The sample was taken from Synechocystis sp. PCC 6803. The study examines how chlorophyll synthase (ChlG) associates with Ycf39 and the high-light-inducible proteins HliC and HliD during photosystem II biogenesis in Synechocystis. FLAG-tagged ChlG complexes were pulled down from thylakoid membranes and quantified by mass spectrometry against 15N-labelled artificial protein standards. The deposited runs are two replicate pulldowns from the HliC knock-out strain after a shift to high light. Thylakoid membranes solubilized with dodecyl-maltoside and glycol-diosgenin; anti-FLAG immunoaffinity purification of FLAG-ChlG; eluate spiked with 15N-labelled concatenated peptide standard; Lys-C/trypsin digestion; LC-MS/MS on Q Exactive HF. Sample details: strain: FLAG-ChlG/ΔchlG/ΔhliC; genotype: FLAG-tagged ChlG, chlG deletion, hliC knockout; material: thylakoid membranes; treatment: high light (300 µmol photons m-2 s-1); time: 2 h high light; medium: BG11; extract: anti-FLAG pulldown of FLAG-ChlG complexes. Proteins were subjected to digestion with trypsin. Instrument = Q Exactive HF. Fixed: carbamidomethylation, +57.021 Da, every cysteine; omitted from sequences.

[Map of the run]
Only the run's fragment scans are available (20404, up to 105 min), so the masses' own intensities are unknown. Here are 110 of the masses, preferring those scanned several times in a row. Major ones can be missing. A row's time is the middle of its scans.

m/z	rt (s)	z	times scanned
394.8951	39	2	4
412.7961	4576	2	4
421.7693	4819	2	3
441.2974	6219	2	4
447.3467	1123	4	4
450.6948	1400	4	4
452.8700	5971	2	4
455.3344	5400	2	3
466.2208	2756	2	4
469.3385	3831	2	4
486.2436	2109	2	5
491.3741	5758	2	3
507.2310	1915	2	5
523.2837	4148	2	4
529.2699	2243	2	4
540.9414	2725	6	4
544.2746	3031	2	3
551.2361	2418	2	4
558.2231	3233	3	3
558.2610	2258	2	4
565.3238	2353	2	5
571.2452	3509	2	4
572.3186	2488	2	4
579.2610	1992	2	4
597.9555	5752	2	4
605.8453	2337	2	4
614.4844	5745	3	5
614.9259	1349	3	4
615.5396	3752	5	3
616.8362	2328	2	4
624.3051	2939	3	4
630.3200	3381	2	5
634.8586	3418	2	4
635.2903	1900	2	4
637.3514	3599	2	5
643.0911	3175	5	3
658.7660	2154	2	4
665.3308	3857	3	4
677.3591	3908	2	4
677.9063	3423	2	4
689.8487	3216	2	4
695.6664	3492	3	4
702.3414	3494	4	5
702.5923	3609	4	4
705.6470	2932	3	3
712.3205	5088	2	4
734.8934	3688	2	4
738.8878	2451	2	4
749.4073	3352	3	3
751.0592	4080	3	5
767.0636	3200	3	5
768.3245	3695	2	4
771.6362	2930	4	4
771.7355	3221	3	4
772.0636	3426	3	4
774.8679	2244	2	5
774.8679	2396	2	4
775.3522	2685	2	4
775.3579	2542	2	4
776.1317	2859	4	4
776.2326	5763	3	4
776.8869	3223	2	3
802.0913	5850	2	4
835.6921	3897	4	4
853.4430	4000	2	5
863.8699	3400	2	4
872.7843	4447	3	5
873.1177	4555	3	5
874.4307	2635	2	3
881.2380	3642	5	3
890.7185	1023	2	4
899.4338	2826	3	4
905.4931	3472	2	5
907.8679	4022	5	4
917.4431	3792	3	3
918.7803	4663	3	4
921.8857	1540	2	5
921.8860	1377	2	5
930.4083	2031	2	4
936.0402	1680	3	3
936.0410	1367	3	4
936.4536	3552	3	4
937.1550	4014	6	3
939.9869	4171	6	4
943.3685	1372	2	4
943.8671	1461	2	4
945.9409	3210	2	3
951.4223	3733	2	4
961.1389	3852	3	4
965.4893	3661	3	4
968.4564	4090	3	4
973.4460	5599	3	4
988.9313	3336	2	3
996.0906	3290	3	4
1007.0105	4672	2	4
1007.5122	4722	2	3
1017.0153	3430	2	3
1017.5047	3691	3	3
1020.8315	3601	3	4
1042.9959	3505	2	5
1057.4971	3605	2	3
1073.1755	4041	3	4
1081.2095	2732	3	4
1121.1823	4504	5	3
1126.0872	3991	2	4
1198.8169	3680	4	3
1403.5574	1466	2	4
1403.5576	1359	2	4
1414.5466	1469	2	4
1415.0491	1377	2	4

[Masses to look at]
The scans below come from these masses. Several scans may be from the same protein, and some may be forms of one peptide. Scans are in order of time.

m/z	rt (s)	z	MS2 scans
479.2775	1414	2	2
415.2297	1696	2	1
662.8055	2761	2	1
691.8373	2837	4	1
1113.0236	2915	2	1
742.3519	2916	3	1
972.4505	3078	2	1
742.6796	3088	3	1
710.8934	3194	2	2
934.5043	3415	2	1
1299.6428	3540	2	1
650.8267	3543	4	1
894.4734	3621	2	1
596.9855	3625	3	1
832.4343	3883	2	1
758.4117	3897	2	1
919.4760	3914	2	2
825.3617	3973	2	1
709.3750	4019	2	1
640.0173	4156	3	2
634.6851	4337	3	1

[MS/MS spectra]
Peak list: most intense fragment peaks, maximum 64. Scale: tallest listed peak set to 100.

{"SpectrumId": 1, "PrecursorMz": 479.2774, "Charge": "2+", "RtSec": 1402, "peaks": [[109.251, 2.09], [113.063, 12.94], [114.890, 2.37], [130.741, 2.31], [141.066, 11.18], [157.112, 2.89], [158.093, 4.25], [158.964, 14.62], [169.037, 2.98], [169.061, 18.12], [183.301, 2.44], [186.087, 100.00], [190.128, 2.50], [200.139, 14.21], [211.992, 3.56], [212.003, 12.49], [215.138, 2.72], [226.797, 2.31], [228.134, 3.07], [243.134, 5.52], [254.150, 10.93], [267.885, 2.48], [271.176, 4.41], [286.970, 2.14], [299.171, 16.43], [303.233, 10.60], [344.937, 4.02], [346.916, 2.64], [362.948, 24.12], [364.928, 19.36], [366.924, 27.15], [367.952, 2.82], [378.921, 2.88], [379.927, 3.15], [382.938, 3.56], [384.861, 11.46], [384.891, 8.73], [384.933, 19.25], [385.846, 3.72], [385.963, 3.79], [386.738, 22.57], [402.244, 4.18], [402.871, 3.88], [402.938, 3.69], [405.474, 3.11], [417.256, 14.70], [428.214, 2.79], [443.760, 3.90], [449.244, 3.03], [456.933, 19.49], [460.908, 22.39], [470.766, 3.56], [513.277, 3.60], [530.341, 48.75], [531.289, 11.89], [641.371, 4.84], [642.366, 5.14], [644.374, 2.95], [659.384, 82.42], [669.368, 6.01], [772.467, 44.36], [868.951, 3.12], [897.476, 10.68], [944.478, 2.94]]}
Plausible peptides:
* ANIEINRK | high
From: Large ribosomal subunit protein bL20 (rplT, P48957)
Peak assignments: 417.256 y3 | 530.341 y4 | 659.384 y5 | 772.467 y6 | 386.738 y6^2 | 443.760 y7^2 | 186.087 b2 | 299.171 b3 | 428.214 b4 | 641.371 y5-18 | 169.061 b2-17 | 158.093 a2 | 271.176 a3 | 470.766 precursor-17^2 | 200.139 internal-NI-28 | 215.138 internal-IE-28 | 228.134 internal-NI | 243.134 internal-IE | 513.277 internal-EINR

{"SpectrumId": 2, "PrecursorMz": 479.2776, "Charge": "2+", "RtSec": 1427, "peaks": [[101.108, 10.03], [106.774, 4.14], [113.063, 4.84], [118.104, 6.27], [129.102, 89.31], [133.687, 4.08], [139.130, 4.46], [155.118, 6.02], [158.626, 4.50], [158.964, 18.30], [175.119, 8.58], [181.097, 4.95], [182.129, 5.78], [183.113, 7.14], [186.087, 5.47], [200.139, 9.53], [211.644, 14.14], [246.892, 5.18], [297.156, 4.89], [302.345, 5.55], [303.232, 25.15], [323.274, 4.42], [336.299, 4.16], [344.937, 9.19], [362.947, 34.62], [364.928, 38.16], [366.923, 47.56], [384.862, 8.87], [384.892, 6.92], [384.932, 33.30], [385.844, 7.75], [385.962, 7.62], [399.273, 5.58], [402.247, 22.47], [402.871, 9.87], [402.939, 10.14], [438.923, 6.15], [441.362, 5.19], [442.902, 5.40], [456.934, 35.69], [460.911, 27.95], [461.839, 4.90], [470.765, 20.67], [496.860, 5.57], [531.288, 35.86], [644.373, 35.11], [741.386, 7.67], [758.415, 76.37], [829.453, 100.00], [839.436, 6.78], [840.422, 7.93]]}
Plausible peptides:
* KANIEINR | high
From: Large ribosomal subunit protein bL20 (rplT, P48957)
Peak assignments: 175.119 y1 | 402.247 y3 | 531.288 y4 | 644.373 y5 | 758.415 y6 | 829.453 y7 | 200.139 b2 | 741.386 y6-17 | 182.129 b2-18 | 183.113 b2-17 | 297.156 b3-17 | 101.108 a1 | 470.765 precursor-17^2

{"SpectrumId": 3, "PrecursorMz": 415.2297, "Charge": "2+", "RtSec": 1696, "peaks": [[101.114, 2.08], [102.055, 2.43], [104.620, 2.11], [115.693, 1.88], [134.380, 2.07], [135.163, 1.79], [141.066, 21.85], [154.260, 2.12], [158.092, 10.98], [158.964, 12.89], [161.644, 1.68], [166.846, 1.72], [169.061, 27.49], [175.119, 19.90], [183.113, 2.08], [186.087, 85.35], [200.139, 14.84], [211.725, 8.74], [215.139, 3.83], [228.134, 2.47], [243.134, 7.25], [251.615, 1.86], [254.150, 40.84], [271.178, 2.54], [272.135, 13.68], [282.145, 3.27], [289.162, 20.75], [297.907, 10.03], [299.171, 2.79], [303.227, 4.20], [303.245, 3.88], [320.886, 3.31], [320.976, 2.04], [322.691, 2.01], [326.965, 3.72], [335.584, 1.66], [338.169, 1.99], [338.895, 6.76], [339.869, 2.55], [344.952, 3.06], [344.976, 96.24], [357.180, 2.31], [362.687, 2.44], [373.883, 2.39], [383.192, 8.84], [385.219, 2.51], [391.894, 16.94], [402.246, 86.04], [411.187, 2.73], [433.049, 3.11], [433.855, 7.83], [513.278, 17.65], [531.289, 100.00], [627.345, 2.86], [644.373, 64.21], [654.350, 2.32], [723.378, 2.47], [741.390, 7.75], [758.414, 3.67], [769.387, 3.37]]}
Compared with scan 1, the neutral mass is about 128.10 Da lighter. Shared peaks include scan 1's b2 and b3. Shifted by that mass, divided by the ion's charge: that scan's y3 to 289.162 (y2 here), y4 to 402.246 (y3 here), y5 to 531.289 (y4 here), y6 to 644.373 (y5 here), y6^2 to 322.691 (y5^2 here).
Plausible peptides:
* ANIEINR | fairly high
From: Large ribosomal subunit protein bL20 (rplT, P48957)
Peak assignments: 175.119 y1 | 289.162 y2 | 402.246 y3 | 531.289 y4 | 644.373 y5 | 322.691 y5^2 | 758.414 y6 | 186.087 b2 | 299.171 b3 | 272.135 y2-17 | 385.219 y3-17 | 513.278 y4-18 | 627.345 y5-17 | 741.390 y6-17 | 169.061 b2-17 | 282.145 b3-17 | 411.187 b4-17 | 158.092 a2 | 271.178 a3 | 200.139 internal-NI-28 | 215.139 internal-IE-28 | 228.134 internal-NI | 243.134 internal-IE | 357.180 internal-NIE | 102.055 imm. E

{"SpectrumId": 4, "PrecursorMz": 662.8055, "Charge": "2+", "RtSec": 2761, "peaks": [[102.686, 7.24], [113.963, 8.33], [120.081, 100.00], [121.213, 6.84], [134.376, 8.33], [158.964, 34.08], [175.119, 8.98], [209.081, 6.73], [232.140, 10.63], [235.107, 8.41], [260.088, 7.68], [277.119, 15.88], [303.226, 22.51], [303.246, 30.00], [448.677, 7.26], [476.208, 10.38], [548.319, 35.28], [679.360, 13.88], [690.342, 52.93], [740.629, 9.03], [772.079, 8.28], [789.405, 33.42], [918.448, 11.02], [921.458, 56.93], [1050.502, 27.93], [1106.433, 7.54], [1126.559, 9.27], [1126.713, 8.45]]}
Plausible peptides:
* GSDFEVTLEDGR | high
From: Trigger factor (tig, Q55511)
Peak assignments: 175.119 y1 | 232.140 y2 | 476.208 y4 | 690.342 y6 | 789.405 y7 | 918.448 y8 | 260.088 b3 | 277.119 internal-FE | 120.081 imm. F
Another precursor seems to contribute: AGFEGGQMPLYR [z=2] - 548.319 y4 | 679.360 y5 | 921.458 y8 | 1050.502 y9

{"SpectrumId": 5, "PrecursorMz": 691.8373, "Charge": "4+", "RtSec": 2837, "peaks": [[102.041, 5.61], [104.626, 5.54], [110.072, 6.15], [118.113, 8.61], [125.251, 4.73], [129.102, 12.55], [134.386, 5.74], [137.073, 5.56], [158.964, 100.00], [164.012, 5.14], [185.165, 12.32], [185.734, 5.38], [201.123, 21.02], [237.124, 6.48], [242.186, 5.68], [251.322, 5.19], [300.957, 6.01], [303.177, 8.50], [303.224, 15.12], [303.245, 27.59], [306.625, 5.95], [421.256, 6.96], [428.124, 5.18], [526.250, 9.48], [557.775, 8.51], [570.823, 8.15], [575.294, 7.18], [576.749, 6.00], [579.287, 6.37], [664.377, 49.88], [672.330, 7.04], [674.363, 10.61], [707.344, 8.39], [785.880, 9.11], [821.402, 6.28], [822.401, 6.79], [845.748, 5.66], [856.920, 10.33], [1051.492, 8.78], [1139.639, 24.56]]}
Plausible peptides:
* VEPGRFYEINHLDAAPEDSYVVDK as its M+1 isotope | low
From: Large ribosomal subunit protein bL21 (rplU, P74266), if the peptide is right
Peak assignments: 1051.492 y9 | 526.250 y9^2 | 845.748 y22^3 | 785.880 b13^2 | 821.402 b14^2 | 856.920 b15^2 | 129.102 y1-18 | 201.123 a2 | 110.072 imm. H

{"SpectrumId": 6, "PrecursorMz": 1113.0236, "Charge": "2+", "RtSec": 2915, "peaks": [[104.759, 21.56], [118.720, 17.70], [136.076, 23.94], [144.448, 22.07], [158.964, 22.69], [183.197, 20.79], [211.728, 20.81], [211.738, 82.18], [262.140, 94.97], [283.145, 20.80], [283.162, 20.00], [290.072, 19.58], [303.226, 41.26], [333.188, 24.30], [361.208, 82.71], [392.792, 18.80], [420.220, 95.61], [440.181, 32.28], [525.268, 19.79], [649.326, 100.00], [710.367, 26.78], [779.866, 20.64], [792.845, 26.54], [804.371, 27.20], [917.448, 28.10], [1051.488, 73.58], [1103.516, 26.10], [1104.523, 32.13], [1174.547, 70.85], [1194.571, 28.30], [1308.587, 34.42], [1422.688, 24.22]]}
Plausible peptides:
* FYEINHLDAAPEDSYVVDK | high
From: Large ribosomal subunit protein bL21 (rplU, P74266)
Peak assignments: 262.140 y2 | 361.208 y3 | 710.367 y6 | 1051.488 y9 | 1308.587 y12 | 779.866 y14^2 | 440.181 b3 | 804.371 b6 | 917.448 b7 | 1103.516 b9 | 1174.547 b10 | 792.845 b14-18^2 | 283.145 a2 | 1104.523 precursor-17^2 | 136.076 imm. Y

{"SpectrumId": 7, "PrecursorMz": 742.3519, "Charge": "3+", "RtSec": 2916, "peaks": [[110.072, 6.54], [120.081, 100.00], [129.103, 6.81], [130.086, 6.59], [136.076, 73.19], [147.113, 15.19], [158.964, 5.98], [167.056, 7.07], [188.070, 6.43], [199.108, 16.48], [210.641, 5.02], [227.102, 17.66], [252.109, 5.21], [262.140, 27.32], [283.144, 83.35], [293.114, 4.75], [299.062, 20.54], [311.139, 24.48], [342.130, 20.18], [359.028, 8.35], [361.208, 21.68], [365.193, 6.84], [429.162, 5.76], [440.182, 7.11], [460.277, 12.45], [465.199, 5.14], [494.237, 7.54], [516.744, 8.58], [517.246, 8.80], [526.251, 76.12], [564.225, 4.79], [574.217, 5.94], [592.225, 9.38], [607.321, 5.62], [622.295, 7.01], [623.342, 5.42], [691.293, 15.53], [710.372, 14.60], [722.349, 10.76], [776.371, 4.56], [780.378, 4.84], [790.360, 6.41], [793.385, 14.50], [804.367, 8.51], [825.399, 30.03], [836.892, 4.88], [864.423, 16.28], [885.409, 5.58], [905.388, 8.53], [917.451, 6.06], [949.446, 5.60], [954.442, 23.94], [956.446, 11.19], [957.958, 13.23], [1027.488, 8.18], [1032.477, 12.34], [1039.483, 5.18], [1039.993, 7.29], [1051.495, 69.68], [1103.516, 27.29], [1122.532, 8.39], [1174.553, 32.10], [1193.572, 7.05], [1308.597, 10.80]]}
The same neutral mass as scan 6, in a different charge state and at about the same time. The peaks in common include that scan's b7, b9, b10, y2, y3, y6, y9 and y12.
Plausible peptides:
* FYEINHLDAAPEDSYVVDK | high
From: Large ribosomal subunit protein bL21 (rplU, P74266)
Peak assignments: 147.113 y1 | 262.140 y2 | 361.208 y3 | 460.277 y4 | 623.342 y5 | 710.372 y6 | 825.399 y7 | 954.442 y8 | 1051.495 y9 | 526.251 y9^2 | 1122.532 y10 | 1193.572 y11 | 1308.597 y12 | 836.892 y15^2 | 957.958 y17^2 | 1039.483 y18^2 | 311.139 b2 | 440.182 b3 | 804.367 b6 | 917.451 b7 | 1032.477 b8 | 516.744 b8^2 | 1103.516 b9 | 1174.553 b10 | 129.103 y1-18 | 130.086 y1-17 | 517.246 y9-18^2 | 949.446 y17-17^2 | 283.144 a2 | 776.371 a6 | 199.108 internal-PE-28 | 227.102 internal-PE | 252.109 internal-NH | 293.114 internal-YE | 342.130 internal-PED | 365.193 internal-INH | 429.162 internal-PEDS | 465.199 internal-DSYV | 494.237 internal-EINH | 592.225 internal-PEDSY | 691.293 internal-PEDSYV | 110.072 imm. H | 120.081 imm. F | 136.076 imm. Y | 1039.993 y18^2 iso1

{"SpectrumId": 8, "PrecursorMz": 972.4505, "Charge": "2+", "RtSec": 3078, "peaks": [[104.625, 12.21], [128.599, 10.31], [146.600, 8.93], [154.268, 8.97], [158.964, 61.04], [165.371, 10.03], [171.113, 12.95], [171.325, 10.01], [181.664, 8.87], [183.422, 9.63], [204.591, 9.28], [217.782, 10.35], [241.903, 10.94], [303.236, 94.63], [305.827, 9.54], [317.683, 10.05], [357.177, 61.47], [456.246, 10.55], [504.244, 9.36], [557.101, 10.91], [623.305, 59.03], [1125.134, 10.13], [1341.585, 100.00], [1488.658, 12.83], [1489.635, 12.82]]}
Plausible peptides:
* VAADVFPEAEYEPESYK | fairly high
From: Trigger factor (tig, Q55511)
Peak assignments: 623.305 y5 | 1341.585 y11 | 1488.658 y12 | 171.113 b2 | 357.177 b4 | 456.246 b5

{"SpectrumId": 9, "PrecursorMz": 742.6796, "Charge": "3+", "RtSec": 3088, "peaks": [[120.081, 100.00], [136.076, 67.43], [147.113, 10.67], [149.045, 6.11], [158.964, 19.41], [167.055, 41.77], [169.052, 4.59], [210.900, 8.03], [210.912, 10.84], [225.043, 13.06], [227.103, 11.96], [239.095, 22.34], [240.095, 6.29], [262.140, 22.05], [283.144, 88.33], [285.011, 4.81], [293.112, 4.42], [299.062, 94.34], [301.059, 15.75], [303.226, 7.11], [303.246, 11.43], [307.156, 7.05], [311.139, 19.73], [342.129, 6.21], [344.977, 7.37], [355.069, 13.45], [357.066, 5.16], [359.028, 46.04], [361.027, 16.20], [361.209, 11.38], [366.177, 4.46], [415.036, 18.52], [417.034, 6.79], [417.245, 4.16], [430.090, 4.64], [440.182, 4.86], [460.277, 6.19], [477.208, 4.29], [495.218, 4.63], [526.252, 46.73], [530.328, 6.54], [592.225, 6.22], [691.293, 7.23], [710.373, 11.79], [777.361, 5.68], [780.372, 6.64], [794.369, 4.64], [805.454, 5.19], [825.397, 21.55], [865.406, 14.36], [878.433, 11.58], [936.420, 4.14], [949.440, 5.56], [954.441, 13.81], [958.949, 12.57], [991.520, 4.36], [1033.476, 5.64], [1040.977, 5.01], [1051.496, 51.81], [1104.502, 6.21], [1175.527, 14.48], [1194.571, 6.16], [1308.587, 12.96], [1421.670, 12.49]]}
Against scan 7, this peptide measures about 0.98 Da heavier. The peaks in common include that scan's y3, y4, y6, y7, y8, y9, y9^2 and y12. Moved by the same mass: scan 7's b9 to 1104.502, b10 to 1175.527.
Plausible peptides:
* FYEIN[Deamidated]HLDAAPEDSYVVDK | fairly high
From: Large ribosomal subunit protein bL21 (rplU, P74266)
Peak assignments: 147.113 y1 | 262.140 y2 | 361.209 y3 | 460.277 y4 | 710.373 y6 | 825.397 y7 | 954.441 y8 | 1051.496 y9 | 526.252 y9^2 | 1308.587 y12 | 1421.670 y13 | 311.139 b2 | 440.182 b3 | 1104.502 b9 | 1175.527 b10 | 949.440 y17-18^2 | 283.144 a2 | 227.103 internal-PE | 293.112 internal-YE | 342.129 internal-PED | 366.177 internal-IN[Deamidated]H | 495.218 internal-EIN[Deamidated]H | 592.225 internal-PEDSY | 691.293 internal-PEDSYV | 120.081 imm. F | 136.076 imm. Y

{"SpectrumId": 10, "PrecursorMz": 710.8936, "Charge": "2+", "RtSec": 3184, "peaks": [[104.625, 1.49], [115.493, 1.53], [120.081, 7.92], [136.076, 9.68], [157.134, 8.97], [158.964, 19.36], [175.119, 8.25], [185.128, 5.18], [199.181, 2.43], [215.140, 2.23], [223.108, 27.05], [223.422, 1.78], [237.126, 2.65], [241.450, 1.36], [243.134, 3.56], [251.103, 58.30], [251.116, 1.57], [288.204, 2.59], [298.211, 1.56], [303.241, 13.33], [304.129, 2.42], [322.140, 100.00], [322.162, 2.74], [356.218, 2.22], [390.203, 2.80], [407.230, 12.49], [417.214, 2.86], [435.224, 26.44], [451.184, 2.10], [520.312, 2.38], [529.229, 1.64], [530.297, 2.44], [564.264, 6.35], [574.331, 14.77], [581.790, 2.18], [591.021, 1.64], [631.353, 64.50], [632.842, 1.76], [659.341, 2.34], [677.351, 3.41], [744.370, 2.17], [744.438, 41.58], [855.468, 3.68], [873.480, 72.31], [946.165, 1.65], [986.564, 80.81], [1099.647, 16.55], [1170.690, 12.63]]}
Plausible peptides:
* SYAIIEIGGTQIR | high
From: Large ribosomal subunit protein bL21 (rplU, P74266)
Peak assignments: 175.119 y1 | 288.204 y2 | 574.331 y5 | 631.353 y6 | 744.438 y7 | 873.480 y8 | 986.564 y9 | 1099.647 y10 | 1170.690 y11 | 251.103 b2 | 322.140 b3 | 435.224 b4 | 677.351 b6 | 855.468 y8-18 | 304.129 b3-18 | 417.214 b4-18 | 530.297 b5-18 | 659.341 b6-18 | 223.108 a2 | 407.230 a4 | 157.134 internal-AI-28 | 185.128 internal-AI | 215.140 internal-IE-28 | 243.134 internal-IE | 298.211 internal-AII | 356.218 internal-IIE | 136.076 imm. Y

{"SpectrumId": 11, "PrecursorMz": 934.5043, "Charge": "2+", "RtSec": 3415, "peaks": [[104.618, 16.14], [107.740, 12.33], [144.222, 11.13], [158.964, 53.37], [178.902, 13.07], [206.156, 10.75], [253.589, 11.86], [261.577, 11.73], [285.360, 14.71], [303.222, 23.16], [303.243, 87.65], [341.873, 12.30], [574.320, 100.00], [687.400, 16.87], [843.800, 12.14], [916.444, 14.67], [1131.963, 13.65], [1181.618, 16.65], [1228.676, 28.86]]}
Plausible peptides:
* LPDSQVGLEIEIPATASK | low
From: Trigger factor (tig, Q55511), if the peptide is right
Peak assignments: 574.320 y6 | 687.400 y7 | 1228.676 y12 | 1181.618 b11

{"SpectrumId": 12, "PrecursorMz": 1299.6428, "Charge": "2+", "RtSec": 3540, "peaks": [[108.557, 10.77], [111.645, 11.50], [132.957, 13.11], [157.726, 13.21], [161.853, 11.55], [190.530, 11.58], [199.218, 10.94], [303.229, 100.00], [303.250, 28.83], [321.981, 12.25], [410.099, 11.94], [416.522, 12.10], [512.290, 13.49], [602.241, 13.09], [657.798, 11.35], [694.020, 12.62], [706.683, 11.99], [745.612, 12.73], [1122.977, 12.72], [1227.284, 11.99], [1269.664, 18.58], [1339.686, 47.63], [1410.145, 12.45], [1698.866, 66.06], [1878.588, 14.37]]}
Plausible peptides:
* DGDNVTIGQPYVAGATVEGEILSHR | low
From: Large ribosomal subunit protein bL21 (rplU, P74266), if the peptide is right
Peak assignments: 512.290 y4 | 1339.686 y13 | 1698.866 y16 | 602.241 b6

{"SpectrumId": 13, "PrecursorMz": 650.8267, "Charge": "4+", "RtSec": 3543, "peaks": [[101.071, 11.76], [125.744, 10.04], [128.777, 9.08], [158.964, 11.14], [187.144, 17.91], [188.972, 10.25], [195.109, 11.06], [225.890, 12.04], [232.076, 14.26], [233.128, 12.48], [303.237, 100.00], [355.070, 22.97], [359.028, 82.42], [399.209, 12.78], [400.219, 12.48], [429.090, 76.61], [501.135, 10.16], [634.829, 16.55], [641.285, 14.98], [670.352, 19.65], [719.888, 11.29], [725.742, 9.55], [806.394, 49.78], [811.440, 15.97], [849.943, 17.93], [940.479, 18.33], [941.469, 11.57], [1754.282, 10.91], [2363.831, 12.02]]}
Plausible peptides:
* DGDNVTIGQPYVAGATVEGEILSHR as its M+2 isotope | fairly high
From: Large ribosomal subunit protein bL21 (rplU, P74266)
Peak assignments: 399.209 y3 | 811.440 y7 | 940.479 y8 | 634.829 y12^2 | 670.352 y13^2 | 719.888 y14^2 | 849.943 y16^2 | 101.071 imm. Q

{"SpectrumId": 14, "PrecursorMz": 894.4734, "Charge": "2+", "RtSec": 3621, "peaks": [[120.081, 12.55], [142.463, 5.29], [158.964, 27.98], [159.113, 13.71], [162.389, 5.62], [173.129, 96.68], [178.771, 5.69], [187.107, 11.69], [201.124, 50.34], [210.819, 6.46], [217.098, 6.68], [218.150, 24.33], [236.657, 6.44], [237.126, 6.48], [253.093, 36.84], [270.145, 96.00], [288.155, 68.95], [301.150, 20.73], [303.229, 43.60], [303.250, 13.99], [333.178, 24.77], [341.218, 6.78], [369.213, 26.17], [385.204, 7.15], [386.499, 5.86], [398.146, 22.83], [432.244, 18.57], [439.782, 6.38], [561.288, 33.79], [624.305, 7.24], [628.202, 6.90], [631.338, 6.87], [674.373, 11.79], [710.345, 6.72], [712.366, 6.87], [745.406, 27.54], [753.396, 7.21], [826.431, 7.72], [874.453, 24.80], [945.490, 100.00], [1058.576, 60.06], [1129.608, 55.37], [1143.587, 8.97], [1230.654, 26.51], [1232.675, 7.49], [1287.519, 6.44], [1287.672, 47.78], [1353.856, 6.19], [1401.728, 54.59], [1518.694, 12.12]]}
Plausible peptides:
* SISVNGTAIAEALEVDAK | high
From: Large ribosomal subunit protein bL21 (rplU, P74266)
Peak assignments: 218.150 y2 | 333.178 y3 | 432.244 y4 | 561.288 y5 | 674.373 y6 | 745.406 y7 | 874.453 y8 | 945.490 y9 | 1058.576 y10 | 1129.608 y11 | 1230.654 y12 | 1287.672 y13 | 1401.728 y14 | 201.124 b2 | 288.155 b3 | 270.145 b3-18 | 369.213 b4-18 | 712.366 b8-18 | 826.431 b9-17 | 173.129 a2 | 159.113 internal-SV-28 | 187.107 internal-SV | 301.150 internal-SVN

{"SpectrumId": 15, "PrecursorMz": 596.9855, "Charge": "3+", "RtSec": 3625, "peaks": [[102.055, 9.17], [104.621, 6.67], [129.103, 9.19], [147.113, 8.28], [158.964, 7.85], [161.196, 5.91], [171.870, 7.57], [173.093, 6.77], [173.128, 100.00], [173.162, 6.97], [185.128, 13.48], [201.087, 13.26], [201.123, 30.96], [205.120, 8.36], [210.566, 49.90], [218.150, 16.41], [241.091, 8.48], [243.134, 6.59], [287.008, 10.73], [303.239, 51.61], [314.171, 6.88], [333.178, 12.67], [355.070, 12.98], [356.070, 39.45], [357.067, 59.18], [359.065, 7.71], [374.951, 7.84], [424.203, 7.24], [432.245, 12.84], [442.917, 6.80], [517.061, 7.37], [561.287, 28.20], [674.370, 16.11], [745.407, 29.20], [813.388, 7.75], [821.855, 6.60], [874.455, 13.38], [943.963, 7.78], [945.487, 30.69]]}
Plausible peptides:
* SISVNGTAIAEALEVDAK as its M+1 isotope | high
From: Large ribosomal subunit protein bL21 (rplU, P74266)
Peak assignments: 147.113 y1 | 218.150 y2 | 333.178 y3 | 432.245 y4 | 561.287 y5 | 674.370 y6 | 745.407 y7 | 874.455 y8 | 945.487 y9 | 201.123 b2 | 129.103 y1-18 | 173.128 a2 | 173.093 internal-TA | 185.128 internal-AI | 201.087 internal-AE | 243.134 internal-LE | 314.171 internal-IAE | 102.055 imm. E

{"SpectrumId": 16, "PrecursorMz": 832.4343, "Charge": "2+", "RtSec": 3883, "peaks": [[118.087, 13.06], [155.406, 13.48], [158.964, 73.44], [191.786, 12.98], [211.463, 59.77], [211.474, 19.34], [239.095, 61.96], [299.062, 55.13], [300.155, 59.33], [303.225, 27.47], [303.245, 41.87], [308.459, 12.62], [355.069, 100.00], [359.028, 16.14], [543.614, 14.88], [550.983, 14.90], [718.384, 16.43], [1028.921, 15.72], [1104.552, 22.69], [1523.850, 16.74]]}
Plausible peptides:
* LGELFTGDLPETMIK | low
From: Trigger factor (tig, Q55511), if the peptide is right
Peak assignments: 1104.552 y10 | 300.155 b3 | 718.384 b7

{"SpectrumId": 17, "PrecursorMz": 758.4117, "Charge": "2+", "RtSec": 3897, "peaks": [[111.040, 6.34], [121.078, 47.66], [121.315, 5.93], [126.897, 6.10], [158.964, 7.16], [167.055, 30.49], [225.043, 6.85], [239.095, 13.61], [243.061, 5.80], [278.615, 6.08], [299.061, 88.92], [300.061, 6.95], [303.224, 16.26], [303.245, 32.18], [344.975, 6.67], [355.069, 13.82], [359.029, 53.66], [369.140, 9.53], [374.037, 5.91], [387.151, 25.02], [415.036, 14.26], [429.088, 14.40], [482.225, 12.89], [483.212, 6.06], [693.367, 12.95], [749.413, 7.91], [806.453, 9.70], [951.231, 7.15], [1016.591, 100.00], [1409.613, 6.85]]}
Plausible peptides:
* QEELPIIGNFSLR | fairly high
From: Trigger factor (tig, Q55511)
Peak assignments: 693.367 y6 | 806.453 y7 | 1016.591 y9 | 387.151 b3 | 369.140 b3-18 | 482.225 b4-18 | 483.212 b4-17 | 749.413 precursor-18^2

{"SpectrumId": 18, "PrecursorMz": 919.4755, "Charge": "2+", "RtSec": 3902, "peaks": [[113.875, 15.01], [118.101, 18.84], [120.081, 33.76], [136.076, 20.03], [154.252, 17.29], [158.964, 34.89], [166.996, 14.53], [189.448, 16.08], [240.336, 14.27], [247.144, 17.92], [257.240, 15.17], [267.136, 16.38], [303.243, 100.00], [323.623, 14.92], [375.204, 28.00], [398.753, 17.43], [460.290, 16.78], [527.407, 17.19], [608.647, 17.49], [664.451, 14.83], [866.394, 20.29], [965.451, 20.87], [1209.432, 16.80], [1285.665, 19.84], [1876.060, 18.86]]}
Plausible peptides:
* FVAGIVDGIVGM[Oxidation]AVDETK as its M+1 isotope | low
From: Trigger factor (tig, Q55511), if the peptide is right
Peak assignments: 866.394 y8 | 965.451 y9 | 247.144 b2 | 375.204 b4 | 1285.665 y13-64 | 120.081 imm. F

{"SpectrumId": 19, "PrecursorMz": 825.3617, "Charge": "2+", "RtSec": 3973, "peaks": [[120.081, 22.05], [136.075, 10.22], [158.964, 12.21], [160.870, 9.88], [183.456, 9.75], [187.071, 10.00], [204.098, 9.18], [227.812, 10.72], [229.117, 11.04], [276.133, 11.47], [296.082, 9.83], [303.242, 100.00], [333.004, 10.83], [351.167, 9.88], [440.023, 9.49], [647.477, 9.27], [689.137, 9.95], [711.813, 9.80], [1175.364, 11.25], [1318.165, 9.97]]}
Plausible peptides: unidentified

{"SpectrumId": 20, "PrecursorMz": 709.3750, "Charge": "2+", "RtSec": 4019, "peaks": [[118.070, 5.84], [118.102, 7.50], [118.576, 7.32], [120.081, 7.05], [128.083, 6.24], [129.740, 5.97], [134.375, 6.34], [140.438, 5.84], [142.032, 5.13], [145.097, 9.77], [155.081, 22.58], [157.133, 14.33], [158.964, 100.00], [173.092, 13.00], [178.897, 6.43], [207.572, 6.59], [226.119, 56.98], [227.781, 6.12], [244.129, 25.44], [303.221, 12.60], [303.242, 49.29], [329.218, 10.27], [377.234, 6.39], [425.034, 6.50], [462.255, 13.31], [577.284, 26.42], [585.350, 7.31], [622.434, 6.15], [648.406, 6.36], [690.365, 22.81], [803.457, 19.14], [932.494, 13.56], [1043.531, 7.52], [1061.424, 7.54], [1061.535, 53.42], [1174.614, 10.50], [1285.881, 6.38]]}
Plausible peptides:
* ATAIEELIDDSIK | high
From: Trigger factor (tig, Q55511)
Peak assignments: 462.255 y4 | 577.284 y5 | 690.365 y6 | 803.457 y7 | 932.494 y8 | 1061.535 y9 | 1174.614 y10 | 173.092 b2 | 244.129 b3 | 329.218 y3-18 | 1043.531 y9-18 | 155.081 b2-18 | 226.119 b3-18 | 145.097 a2

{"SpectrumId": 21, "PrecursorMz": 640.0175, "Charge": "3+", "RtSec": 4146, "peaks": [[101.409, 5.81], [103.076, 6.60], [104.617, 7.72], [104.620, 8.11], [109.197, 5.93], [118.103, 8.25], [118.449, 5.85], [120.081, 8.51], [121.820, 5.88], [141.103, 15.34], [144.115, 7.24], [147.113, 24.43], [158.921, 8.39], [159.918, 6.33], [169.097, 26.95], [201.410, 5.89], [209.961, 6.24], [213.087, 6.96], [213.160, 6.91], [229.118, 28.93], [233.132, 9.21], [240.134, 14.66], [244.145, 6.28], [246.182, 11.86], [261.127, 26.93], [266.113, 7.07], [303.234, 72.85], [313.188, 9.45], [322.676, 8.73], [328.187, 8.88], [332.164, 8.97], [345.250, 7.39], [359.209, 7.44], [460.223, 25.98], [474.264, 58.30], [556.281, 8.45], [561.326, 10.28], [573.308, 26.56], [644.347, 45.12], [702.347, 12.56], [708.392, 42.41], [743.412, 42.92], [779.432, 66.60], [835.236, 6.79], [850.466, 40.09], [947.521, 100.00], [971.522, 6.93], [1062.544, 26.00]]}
Plausible peptides:
* M[Oxidation]LAQLAVLDPAAFSEVVK | high
From: Large ribosomal subunit protein bL20 (rplT, P48957)
Peak assignments: 147.113 y1 | 246.182 y2 | 345.250 y3 | 561.326 y5 | 708.392 y6 | 779.432 y7 | 850.466 y8 | 947.521 y9 | 474.264 y9^2 | 1062.544 y10 | 261.127 b2 | 332.164 b3 | 460.223 b4 | 573.308 b5 | 644.347 b6 | 743.412 b7 | 971.522 b9 | 556.281 b5-17 | 233.132 a2 | 141.103 internal-PA-28 | 169.097 internal-PA | 213.087 internal-DP | 213.160 internal-VL | 229.118 internal-LD | 240.134 internal-PAA | 313.188 internal-LAQ | 328.187 internal-VLD | 120.081 imm. F

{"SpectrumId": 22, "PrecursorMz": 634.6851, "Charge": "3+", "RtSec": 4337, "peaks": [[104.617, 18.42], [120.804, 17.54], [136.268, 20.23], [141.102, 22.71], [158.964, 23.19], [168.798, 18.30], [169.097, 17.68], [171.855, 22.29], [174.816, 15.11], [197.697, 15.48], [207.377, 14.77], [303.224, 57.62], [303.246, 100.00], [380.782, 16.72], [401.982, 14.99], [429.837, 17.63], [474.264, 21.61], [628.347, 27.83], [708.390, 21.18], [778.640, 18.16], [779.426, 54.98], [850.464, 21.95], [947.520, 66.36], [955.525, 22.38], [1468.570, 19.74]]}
Against scan 21, the neutral mass is about 16.00 Da lighter. The peaks in common include scan 21's y6, y7, y8, y9 and y9^2. Moved by the same mass: that scan's b6 to 628.347, b9 to 955.525.
Plausible peptides:
* MLAQLAVLDPAAFSEVVK | fairly high
From: Large ribosomal subunit protein bL20 (rplT, P48957)
Peak assignments: 708.390 y6 | 779.426 y7 | 850.464 y8 | 947.520 y9 | 474.264 y9^2 | 628.347 b6 | 955.525 b9

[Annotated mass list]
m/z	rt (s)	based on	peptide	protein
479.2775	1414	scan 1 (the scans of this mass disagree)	ANIEINRK	rplT
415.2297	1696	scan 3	ANIEINR	rplT
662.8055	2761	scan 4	GSDFEVTLEDGR	tig
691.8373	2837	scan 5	VEPGRFYEINHLDAAPEDSYVVDK as its M+1 isotope (uncertain)	rplU, if the peptide is right
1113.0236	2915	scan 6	FYEINHLDAAPEDSYVVDK	rplU
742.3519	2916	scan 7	FYEINHLDAAPEDSYVVDK	rplU
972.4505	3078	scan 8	VAADVFPEAEYEPESYK	tig
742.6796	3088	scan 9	FYEIN[Deamidated]HLDAAPEDSYVVDK	rplU
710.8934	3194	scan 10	SYAIIEIGGTQIR	rplU
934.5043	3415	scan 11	LPDSQVGLEIEIPATASK (uncertain)	tig, if the peptide is right
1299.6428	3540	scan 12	DGDNVTIGQPYVAGATVEGEILSHR (uncertain)	rplU, if the peptide is right
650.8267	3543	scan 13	DGDNVTIGQPYVAGATVEGEILSHR as its M+2 isotope	rplU
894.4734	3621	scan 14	SISVNGTAIAEALEVDAK	rplU
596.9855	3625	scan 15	SISVNGTAIAEALEVDAK as its M+1 isotope	rplU
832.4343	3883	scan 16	LGELFTGDLPETMIK (uncertain)	tig, if the peptide is right
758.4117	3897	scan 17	QEELPIIGNFSLR	tig
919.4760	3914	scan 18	FVAGIVDGIVGM[Oxidation]AVDETK as its M+1 isotope (uncertain)	tig, if the peptide is right
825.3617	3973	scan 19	unknown	-
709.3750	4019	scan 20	ATAIEELIDDSIK	tig
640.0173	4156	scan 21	M[Oxidation]LAQLAVLDPAAFSEVVK	rplT
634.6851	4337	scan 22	MLAQLAVLDPAAFSEVVK	rplT

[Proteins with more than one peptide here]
- Scans 1, 2, 3, 21 and 22: 4 peptides of Large ribosomal subunit protein bL20 (rplT, P48957). These scans cover residues 85-111 of its 117 residues.
- Scans 4, 8, 17 and 20: 4 peptides of Trigger factor (tig, Q55511). These scans cover residues 65-77, 82-94, 114-130 and 198-209 of its 471 residues. Scans 11, 16 and 18 may belong here too.
- Scans 6, 7, 9, 10, 13, 14 and 15: 4 peptides of Large ribosomal subunit protein bL21 (rplU, P74266). These scans cover residues 2-14, 20-38, 44-68 and 101-118 of its 124 residues. Scans 5 and 12 may belong here too.